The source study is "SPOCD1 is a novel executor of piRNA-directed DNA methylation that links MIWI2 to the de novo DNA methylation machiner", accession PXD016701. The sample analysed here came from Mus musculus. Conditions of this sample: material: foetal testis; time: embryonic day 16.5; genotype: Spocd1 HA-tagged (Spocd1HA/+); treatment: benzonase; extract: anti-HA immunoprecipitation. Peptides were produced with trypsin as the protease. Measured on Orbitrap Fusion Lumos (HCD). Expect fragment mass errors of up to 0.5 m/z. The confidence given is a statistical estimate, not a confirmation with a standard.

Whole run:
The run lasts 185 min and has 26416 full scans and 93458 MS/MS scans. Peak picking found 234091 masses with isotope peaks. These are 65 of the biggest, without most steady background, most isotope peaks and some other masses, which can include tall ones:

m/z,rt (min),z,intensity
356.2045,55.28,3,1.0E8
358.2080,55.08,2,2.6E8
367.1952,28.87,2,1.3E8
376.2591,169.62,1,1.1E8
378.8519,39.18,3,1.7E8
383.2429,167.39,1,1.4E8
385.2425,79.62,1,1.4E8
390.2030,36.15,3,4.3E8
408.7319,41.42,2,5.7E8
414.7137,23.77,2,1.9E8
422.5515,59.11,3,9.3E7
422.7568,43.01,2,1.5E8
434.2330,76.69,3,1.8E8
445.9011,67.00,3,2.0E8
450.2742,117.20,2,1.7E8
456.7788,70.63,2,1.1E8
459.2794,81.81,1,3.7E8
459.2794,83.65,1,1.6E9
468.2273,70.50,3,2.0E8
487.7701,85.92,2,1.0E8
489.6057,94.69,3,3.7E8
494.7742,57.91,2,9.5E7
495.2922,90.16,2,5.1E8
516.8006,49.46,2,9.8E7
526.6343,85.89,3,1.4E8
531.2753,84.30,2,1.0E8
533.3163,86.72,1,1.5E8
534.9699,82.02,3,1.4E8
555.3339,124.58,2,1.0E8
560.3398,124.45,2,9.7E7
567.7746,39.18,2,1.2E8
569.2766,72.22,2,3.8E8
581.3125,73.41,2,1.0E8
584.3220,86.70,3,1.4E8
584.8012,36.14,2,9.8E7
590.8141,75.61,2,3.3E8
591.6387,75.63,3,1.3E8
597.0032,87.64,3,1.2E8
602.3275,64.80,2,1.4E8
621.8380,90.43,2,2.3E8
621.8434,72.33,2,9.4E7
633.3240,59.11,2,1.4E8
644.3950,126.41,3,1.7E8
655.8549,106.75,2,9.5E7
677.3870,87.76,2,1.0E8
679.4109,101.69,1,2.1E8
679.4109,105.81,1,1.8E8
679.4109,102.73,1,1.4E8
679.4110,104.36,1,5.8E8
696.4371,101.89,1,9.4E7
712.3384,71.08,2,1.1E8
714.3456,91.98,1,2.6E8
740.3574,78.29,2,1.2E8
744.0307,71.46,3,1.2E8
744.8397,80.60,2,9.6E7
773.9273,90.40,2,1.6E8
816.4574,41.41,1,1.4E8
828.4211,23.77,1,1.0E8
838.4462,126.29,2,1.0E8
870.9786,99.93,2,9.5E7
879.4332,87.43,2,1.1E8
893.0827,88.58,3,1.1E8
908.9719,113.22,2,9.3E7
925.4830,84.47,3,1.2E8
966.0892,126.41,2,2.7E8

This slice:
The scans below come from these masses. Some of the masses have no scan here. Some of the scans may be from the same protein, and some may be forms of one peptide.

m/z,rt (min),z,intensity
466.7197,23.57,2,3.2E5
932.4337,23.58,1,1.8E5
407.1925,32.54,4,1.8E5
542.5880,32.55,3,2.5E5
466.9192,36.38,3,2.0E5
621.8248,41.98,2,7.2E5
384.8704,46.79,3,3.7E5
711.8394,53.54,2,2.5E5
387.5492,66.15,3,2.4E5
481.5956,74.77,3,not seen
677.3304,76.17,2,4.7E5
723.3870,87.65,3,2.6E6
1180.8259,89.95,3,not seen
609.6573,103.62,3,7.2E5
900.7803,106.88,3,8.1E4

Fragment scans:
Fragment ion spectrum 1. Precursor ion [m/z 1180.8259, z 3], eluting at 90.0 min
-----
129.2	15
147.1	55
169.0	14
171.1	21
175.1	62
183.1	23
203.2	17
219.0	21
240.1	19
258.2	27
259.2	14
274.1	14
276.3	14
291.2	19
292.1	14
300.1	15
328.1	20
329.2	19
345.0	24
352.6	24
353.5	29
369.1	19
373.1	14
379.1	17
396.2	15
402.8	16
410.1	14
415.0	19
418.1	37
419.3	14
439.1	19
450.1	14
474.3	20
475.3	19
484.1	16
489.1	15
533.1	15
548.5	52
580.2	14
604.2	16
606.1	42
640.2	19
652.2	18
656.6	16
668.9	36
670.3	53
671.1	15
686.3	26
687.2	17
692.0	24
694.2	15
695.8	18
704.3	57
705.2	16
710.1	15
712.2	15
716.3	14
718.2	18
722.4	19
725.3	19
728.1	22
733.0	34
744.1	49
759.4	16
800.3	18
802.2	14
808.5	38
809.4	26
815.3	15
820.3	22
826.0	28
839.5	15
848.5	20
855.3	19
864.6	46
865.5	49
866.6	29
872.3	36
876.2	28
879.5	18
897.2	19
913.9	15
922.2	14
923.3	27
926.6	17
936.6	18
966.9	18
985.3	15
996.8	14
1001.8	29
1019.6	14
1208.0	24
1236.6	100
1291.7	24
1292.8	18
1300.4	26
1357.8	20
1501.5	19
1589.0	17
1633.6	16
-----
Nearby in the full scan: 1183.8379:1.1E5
Match: SSTSSSSSDNQGPSVEGTDLEFEDFEDN(deam)GDRSR with an M+1 precursor
Confidence: 70%
Alternatives: SSTSSSSSDNQGPSVEGTDLEFEDFEDNGDRSR with an M+2 precursor, 20%
The extra dalton could be deamidation or an isotope peak.
Source protein: Activating molecule in BECN1-regulated autophagy protein 1 (Ambra1, A2AH22)
Peak assignments for the first candidate:
y22^2 1236.6
y1 175.1
a2 147.1
y9^2 548.5
y12^2 or y19^3 744.1
y14^2 865.5
b7-18 or y10^2 606.1
y3 418.1
y17^2 or y27^3 1001.8
b9 826.0
b10-17 or y15^2 923.3
y23^2 1300.4
y21^2 1208.0
b4-18 345.0
y7 820.3
b18^2 848.5
y24^2 1357.8
y29^2 1589.0
b18-18^2 839.5
y4 533.1
b5 450.1
b10-18 922.2
y7-18 802.2

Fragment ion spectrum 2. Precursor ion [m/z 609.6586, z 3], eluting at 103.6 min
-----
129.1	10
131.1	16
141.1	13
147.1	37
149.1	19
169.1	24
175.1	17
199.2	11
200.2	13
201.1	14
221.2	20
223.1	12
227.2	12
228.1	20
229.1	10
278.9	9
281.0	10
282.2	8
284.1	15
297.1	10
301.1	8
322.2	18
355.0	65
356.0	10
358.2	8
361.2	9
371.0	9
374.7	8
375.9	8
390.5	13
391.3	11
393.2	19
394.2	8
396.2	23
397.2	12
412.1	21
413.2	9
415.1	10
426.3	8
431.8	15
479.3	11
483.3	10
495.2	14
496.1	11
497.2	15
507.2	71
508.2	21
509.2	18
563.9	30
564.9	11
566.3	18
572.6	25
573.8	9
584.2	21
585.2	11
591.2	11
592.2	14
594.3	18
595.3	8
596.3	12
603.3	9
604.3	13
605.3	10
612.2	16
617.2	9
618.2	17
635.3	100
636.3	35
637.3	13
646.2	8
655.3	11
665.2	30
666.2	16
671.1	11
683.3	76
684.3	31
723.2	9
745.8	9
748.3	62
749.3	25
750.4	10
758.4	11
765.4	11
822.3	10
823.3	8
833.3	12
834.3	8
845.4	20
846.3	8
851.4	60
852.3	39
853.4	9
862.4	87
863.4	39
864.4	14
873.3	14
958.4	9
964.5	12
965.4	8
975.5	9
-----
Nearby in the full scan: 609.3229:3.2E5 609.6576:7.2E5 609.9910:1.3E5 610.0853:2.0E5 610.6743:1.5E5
Match: unassigned

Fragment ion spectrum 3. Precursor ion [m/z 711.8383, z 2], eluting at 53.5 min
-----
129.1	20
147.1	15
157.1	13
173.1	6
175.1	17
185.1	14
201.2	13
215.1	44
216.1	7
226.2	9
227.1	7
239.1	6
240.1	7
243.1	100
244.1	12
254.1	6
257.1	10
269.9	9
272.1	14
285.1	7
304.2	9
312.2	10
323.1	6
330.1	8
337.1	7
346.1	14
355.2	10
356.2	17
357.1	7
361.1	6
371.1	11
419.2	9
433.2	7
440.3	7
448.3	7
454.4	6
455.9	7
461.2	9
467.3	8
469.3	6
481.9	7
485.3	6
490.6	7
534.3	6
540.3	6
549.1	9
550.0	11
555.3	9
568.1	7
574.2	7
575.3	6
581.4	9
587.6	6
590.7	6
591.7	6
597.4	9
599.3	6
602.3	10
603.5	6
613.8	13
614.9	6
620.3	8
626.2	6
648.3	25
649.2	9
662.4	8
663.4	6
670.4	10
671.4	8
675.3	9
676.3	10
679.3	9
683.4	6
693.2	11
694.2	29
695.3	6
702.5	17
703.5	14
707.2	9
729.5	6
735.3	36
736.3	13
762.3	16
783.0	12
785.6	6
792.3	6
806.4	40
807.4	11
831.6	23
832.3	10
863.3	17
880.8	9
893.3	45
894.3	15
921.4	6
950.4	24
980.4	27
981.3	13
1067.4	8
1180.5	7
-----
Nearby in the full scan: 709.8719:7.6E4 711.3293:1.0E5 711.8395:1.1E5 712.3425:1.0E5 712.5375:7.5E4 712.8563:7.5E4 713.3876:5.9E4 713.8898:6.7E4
Match: LELSSSASSQEER
Confidence: 99%
Alternatives: none
Source protein: Activating molecule in BECN1-regulated autophagy protein 1 (Ambra1, A2AH22)
Peak assignments:
b2 243.1
y8 893.3
a2 215.1
y7 806.4
y6 735.3
y9 980.4
y5 648.3
y1 175.1
b3 356.2
y8+i 894.3
y6+i 736.3
y1-18 157.1
y9+i 981.3
y7+i 807.4
b7-18 670.4
y5+i 649.2
y2 304.2
y10 1067.4
y3 433.2
y11 1180.5
y10^2 534.3
b6-18 599.3

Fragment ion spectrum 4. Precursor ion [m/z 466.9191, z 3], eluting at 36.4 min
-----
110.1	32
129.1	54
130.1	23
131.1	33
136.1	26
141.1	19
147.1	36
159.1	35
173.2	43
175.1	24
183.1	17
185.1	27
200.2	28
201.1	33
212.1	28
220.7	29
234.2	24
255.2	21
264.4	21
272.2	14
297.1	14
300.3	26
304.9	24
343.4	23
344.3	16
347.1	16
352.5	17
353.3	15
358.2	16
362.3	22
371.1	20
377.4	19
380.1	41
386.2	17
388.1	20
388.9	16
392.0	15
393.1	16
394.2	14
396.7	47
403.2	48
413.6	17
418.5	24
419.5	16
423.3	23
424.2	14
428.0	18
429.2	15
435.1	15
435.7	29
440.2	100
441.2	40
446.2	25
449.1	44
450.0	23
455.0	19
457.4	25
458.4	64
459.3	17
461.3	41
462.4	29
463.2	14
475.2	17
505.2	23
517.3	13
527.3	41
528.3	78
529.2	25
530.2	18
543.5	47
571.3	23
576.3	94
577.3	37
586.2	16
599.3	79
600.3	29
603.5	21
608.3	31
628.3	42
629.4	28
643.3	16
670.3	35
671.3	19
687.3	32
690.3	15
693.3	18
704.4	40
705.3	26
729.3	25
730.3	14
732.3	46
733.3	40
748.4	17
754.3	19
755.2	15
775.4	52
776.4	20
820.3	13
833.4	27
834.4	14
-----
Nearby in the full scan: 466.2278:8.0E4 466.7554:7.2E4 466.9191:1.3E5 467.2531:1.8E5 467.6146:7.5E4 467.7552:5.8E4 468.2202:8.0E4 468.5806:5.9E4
Match: RAASAAAATTSPAPR
Confidence: 99%
Alternatives: none
Source protein: Zinc finger protein 652 (Znf652, Q5DU09)
Peak assignments:
y4 440.2
b7 599.3
b6 528.3
a1 129.1
y6 628.3
y5 527.3
y4+i 441.2
b8 670.3
b7+i 600.3
a2 200.2
b7^2 300.3
y7 729.3
b6+i 529.2
y1 175.1
b8+i 671.3
b4 or b9^2 386.2
y7+i 730.3
y2 272.2

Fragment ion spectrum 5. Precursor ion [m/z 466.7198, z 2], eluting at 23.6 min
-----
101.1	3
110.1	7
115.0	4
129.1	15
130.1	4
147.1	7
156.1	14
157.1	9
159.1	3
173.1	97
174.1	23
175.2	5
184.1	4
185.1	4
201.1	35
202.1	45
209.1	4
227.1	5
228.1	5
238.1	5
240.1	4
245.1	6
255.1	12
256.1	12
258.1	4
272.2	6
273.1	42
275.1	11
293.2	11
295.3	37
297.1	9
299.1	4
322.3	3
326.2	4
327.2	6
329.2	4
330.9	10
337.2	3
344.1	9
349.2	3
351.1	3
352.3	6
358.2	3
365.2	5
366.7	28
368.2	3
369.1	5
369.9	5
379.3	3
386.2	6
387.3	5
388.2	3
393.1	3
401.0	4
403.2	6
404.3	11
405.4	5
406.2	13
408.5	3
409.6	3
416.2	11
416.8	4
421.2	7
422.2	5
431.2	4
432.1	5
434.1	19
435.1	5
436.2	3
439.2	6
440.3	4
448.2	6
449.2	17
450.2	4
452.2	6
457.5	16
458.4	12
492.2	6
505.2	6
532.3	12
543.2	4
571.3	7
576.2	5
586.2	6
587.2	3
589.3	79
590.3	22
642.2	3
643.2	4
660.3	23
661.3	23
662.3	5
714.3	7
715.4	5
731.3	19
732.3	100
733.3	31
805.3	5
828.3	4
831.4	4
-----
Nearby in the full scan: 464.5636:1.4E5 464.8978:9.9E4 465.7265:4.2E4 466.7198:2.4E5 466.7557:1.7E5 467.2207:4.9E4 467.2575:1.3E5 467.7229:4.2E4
Match: NSAAPAQHH
Confidence: 99%
Alternatives: none
Source protein: Zinc finger protein 652 (Znf652, Q5DU09)
Peak assignments:
y5 589.3
b2 202.1
b3 273.1
y5^2 295.3
y6 660.3
y5+i 590.3
y7 731.3
y1 156.1
b3-17 256.1
b3-18 255.1
y2 293.2
y2-18 275.1
y6^2 330.9
b4 344.1
immonium H 110.1
y3 421.2
y7-17 714.3
y4 492.2
b4-17 327.2
a3 245.1
y3-18 403.2
b4-18 326.2
b2-17 185.1
b2-18 184.1

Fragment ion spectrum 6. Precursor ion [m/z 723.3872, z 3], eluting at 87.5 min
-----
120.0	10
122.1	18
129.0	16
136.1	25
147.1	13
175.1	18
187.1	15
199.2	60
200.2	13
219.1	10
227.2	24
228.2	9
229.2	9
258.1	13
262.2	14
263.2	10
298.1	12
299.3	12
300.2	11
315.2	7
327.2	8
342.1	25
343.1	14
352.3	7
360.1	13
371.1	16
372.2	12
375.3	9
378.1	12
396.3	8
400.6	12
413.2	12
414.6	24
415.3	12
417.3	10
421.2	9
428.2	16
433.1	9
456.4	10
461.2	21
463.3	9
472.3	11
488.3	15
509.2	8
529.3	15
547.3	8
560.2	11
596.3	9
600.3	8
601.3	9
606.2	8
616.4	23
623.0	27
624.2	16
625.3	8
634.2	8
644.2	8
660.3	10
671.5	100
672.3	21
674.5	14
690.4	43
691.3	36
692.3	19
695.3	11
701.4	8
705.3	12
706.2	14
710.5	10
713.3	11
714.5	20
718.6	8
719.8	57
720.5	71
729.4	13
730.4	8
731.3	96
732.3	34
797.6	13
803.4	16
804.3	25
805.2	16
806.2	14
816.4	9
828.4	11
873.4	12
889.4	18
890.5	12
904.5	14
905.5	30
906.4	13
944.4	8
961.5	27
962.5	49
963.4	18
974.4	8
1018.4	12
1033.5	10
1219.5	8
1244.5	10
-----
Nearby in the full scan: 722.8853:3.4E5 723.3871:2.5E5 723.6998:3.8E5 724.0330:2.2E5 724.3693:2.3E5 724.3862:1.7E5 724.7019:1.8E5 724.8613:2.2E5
Match: unidentified

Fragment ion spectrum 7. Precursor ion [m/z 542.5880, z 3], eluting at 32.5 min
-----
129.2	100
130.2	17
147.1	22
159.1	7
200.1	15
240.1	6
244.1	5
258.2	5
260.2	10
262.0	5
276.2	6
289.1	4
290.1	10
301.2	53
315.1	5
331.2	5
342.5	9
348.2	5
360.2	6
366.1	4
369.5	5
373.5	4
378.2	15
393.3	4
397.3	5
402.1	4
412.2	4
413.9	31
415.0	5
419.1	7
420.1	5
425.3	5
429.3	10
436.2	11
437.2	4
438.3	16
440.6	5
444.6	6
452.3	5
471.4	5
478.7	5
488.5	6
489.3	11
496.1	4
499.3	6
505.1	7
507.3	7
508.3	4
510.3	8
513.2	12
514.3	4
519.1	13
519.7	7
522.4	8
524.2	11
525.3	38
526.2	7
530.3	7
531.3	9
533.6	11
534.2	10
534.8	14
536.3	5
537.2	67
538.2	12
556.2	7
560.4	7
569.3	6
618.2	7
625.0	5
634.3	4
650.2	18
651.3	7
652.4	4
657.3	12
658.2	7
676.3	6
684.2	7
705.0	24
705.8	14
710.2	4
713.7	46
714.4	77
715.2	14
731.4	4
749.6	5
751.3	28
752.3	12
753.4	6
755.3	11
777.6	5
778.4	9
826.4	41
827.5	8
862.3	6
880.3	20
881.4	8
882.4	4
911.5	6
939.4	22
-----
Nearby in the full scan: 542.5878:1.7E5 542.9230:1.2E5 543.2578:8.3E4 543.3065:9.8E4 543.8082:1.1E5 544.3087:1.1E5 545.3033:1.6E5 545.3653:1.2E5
Match: AKC(cam)EEKETLTC(cam)EK
Confidence: 99%
Alternatives: none
Source protein: Zinc finger protein 652 (Znf652, Q5DU09)
Peak assignments:
y4 537.2
y11^2 713.7
y6 751.3
y1 147.1
y7 880.3
y5 650.2
b7^2 438.3
b2 200.1
y12^3 or y4-18 519.1
y4+i 538.2
y6+i 752.3
y3 436.2
b7-18^2 429.3
y7+i 881.4
y5+i 651.3
b5 618.2
y3-17 419.1
y9^2 569.3
y3+i 437.2

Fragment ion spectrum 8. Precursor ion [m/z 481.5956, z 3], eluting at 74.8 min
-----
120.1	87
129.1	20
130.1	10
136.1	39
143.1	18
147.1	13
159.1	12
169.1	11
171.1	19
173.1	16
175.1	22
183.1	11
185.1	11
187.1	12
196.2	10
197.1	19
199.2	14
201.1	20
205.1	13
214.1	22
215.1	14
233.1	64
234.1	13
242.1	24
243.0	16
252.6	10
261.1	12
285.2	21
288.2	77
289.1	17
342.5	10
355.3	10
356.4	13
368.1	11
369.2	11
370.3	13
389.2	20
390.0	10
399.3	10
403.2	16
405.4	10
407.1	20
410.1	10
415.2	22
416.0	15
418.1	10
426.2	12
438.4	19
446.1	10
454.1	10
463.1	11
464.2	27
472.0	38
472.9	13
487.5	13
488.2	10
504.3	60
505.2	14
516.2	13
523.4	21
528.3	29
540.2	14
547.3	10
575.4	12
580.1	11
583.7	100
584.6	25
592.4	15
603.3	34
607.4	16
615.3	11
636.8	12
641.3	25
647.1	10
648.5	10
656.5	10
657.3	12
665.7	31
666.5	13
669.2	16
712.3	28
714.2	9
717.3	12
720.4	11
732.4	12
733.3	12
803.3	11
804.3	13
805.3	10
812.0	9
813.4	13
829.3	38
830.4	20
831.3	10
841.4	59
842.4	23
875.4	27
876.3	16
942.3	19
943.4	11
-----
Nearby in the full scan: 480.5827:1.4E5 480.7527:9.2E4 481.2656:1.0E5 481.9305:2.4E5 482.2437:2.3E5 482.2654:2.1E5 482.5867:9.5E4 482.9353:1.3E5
Match: LGNLAVAADEKWR
Confidence: 90%
Alternatives: none
Source protein: Alsin (Als2, Q920R0)
Peak assignments:
y12^2 665.7
y7 875.4
y1 175.1
y9^2 523.4
b3 285.2
y7^2 438.4
b2 171.1
a2 or b3^2 143.1
y7+i 876.3
y6 804.3
y11^2 636.8
immonium W 159.1
y10^2 580.1

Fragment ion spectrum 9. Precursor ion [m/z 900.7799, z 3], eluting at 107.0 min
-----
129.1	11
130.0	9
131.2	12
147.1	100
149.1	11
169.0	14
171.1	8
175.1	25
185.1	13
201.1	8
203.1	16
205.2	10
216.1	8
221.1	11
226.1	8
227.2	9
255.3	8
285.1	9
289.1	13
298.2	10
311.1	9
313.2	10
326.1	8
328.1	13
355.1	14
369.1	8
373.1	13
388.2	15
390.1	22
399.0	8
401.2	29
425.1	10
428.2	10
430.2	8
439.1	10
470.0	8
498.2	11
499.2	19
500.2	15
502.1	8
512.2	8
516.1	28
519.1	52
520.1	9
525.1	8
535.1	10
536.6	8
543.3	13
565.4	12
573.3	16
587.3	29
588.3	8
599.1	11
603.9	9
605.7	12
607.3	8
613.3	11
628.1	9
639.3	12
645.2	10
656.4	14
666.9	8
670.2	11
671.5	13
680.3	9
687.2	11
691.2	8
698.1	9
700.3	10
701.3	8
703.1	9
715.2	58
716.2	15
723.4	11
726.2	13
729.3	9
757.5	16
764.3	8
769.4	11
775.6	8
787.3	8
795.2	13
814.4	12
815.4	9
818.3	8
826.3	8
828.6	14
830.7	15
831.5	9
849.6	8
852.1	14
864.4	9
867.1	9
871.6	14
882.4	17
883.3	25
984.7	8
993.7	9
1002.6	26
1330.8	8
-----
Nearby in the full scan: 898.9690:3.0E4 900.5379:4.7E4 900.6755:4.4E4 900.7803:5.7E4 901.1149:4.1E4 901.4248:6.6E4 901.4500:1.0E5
Match: M(ox)NQEPVPETSQLSQLTSNLAQVNR
Confidence: 99%
Alternatives: none
Source protein: Zinc finger and BTB domain containing 2 (Zbtb2, Q3V3W4)
Peak assignments:
b6 715.2
b4 519.1
y5 587.3
y4 516.1
y9 1002.6
y1 175.1
b3 390.1
y4-17 499.2
b6+i 716.2
y3 388.2
b3-17 373.1
y2 289.1
y7 814.4
y4-18 498.2
b5-17 599.1
y6 700.3
b13^2 729.3
y18^2 993.7
b4+i 520.1
b4-17 502.1
y5+i 588.3
y12 1330.8

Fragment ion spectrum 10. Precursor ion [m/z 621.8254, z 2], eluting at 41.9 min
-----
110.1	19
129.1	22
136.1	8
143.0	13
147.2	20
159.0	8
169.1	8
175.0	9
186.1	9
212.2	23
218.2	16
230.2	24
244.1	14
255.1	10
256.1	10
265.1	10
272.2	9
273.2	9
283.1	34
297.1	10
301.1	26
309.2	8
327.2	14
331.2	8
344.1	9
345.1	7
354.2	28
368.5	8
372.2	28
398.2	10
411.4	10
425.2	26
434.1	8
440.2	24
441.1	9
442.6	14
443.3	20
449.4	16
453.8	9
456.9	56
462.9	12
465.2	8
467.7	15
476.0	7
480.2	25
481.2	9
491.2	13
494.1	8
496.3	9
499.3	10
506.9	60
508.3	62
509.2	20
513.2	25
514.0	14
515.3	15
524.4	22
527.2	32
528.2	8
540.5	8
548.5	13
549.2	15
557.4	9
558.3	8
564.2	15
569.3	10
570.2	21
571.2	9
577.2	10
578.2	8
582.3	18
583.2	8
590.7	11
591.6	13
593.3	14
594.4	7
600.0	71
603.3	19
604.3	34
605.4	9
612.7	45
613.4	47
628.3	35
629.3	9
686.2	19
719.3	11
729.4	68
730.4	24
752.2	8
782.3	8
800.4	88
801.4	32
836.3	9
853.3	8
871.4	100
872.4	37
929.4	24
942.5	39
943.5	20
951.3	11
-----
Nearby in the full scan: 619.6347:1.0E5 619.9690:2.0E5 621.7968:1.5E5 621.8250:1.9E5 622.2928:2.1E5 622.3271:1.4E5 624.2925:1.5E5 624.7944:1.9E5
Compared with scan 4, this peptide measures about 156.10 Da lighter. Recurring here: that scan's y1, y2, y4, y5, y6 and y7. Shifted by that mass: that scan's b6 to 372.2 (b5 here), b7 to 443.3 (b6 here).
Match: AASAAAATTSPAPR
Confidence: 99%
Alternatives: none
Source protein: Zinc finger protein 652 (Znf652, Q5DU09)
Peak assignments:
y9 871.4
y8 800.4
y7 729.4
precursor-18^2 612.7
y10 942.5
y9+i 872.4
y6 628.3
b4-18 283.1
y8+i 801.4
y5 527.2
b5 372.2
b5-18 354.2
b6-18 425.2
b4 301.1
y4 440.2
y7+i 730.4
b3 230.2
b3-18 212.2
b6 443.3
y10+i 943.5
b2 143.0
y2-17 255.1
a5 344.1
y1 175.0
y6+i 629.3
y2 272.2
y4+i 441.1
y8-18 782.3
y5+i 528.2

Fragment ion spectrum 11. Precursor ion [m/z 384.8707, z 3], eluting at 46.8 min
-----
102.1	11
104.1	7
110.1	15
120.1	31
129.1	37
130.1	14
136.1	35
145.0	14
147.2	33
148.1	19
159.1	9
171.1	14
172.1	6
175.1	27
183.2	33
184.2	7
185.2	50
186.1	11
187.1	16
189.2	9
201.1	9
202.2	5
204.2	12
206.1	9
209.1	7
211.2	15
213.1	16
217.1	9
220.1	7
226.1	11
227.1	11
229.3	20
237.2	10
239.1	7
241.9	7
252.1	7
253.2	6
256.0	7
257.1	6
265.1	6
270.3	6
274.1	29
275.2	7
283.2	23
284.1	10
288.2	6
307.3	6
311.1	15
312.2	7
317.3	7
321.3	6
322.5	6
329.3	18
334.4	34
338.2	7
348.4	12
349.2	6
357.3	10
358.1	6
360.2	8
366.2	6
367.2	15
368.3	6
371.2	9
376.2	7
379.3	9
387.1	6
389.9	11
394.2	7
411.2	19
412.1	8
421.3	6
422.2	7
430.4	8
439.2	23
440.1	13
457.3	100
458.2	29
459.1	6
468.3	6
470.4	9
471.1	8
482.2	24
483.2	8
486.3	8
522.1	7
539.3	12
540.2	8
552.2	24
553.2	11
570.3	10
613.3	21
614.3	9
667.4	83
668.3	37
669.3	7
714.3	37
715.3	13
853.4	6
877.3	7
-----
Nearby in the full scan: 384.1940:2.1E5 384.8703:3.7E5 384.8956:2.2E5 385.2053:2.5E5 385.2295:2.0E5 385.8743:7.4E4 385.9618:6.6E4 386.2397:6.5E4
Match: KFYTMAHVR
Confidence: 99%
Alternatives: none
Source protein: Zinc finger protein 652 (Znf652, Q5DU09)
Peak assignments:
y6 714.3
immonium Y 136.1
immonium F 120.1
y2 274.1
y1 175.1
y4 482.2
b3 or y7^2 439.2
y5 613.3
y3 411.2
immonium H 110.1
y6+i 715.3
y5+i 614.3
y3^2 206.1
y4+i 483.2
immonium M 104.1
y7 877.3
y3-17 394.2
b3-17 422.2
b3^2 220.1
y5^2 307.3

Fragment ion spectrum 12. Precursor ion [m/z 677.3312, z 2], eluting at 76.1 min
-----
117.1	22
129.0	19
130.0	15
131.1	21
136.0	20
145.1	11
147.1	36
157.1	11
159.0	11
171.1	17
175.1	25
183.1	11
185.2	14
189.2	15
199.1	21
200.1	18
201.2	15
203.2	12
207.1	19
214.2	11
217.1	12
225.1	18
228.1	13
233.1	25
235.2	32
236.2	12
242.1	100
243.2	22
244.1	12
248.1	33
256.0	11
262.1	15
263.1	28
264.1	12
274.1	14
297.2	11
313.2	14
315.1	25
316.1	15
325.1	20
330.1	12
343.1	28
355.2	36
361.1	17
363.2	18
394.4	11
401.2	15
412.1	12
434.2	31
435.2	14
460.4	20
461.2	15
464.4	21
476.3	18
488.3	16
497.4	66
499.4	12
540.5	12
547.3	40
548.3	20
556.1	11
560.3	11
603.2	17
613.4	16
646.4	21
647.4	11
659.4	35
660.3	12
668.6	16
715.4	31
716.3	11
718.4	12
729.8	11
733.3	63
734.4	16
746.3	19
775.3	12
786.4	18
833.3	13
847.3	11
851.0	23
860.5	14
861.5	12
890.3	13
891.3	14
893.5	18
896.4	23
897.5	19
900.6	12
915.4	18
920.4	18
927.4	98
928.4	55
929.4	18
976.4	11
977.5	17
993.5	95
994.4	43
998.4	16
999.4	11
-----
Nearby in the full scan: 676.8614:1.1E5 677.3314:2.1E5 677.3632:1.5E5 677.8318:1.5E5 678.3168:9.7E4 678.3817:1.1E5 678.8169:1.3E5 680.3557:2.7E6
Match: ESGSPYSVLADTK
Confidence: 99%
Alternatives: none
Source protein: Zinc finger protein 652 (Znf652, Q5DU09)
Peak assignments:
y9 993.5
y9^2 497.4
y7 733.3
y9+i 994.4
y5 547.3
y1 147.1
y2 248.1
y4 434.2
b4-18 343.1
y8 896.4
y6 646.4
b2-18 199.1
immonium Y 136.0
y1-18 129.0
y3 363.2
b9 920.4
b6-18 603.2
b4 361.1
y7+i 734.4
b3 274.1
b2 217.1
y9-17 976.4
y6+i 647.4
b3-18 256.0

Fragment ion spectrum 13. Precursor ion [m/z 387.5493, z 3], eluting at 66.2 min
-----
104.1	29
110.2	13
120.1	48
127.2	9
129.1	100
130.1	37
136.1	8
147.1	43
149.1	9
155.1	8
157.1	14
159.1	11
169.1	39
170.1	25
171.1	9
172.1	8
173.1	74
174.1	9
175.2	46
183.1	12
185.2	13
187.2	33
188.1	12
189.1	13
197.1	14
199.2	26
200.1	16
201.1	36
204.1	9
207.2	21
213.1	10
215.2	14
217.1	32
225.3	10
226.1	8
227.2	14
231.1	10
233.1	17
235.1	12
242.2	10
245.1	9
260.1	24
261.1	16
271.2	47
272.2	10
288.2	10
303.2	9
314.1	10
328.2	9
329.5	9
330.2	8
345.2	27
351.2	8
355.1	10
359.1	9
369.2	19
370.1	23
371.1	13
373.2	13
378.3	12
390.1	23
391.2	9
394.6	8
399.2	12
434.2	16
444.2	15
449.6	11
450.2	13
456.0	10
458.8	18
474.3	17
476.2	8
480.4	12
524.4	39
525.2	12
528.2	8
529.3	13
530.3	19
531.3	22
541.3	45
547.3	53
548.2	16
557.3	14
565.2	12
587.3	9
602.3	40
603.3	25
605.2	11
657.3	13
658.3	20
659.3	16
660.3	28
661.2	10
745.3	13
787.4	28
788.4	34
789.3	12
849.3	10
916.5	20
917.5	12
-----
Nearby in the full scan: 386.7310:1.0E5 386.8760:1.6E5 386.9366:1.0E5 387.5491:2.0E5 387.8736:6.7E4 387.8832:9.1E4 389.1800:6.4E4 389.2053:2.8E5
Match: LMEQQGTLLK
Confidence: 85%
Alternatives: IEEMERLLK, 15%
The fragments do not clearly separate these candidates.
Source protein: Outer dense fiber protein 2 (Odf2, A3KGV1)
Peak assignments for the first candidate:
y1-18 129.1
y1 147.1
y9^2 524.4
b7 788.4
y3^2 187.2
a2 217.1
immonium M 104.1
y7 787.4
y2 260.1
y5 531.3
y8 916.5
y8^2 458.8
y4 474.3
y3 373.2
b7+i 789.3
y8+i 917.5
b2 245.1
y6^2 330.2
b7^2 or y7^2 394.6

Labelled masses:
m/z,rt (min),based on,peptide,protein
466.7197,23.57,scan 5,NSAAPAQHH,Znf652
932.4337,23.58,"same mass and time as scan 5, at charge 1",NSAAPAQHH,Znf652
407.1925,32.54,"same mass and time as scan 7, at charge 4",AKC(cam)EEKETLTC(cam)EK,Znf652
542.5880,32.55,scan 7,AKC(cam)EEKETLTC(cam)EK,Znf652
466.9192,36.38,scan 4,RAASAAAATTSPAPR,Znf652
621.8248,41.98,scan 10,AASAAAATTSPAPR,Znf652
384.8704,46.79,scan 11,KFYTMAHVR,Znf652
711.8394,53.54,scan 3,LELSSSASSQEER,Ambra1
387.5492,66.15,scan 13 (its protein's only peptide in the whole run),LMEQQGTLLK,Odf2 (rests on one peptide)
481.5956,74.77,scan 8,LGNLAVAADEKWR,Als2
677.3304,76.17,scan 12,ESGSPYSVLADTK,Znf652
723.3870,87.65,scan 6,unassigned,-
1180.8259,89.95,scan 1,SSTSSSSSDNQGPSVEGTDLEFEDFEDN(deam)GDRSR with an M+1 precursor (uncertain),Ambra1
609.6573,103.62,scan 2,unassigned,-
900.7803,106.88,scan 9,M(ox)NQEPVPETSQLSQLTSNLAQVNR,Zbtb2

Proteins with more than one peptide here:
- Scans 1 and 3: 2 peptides of Activating molecule in BECN1-regulated autophagy protein 1 (Ambra1, A2AH22). These scans cover residues 633-645 and 756-788 of its 1300 residues.
- Scans 4, 5, 7, 10, 11 and 12: 6 peptides of Zinc finger protein 652 (Znf652, Q5DU09). These scans cover residues 54-66, 193-207, 236-248, 336-344 and 600-608 of its 608 residues.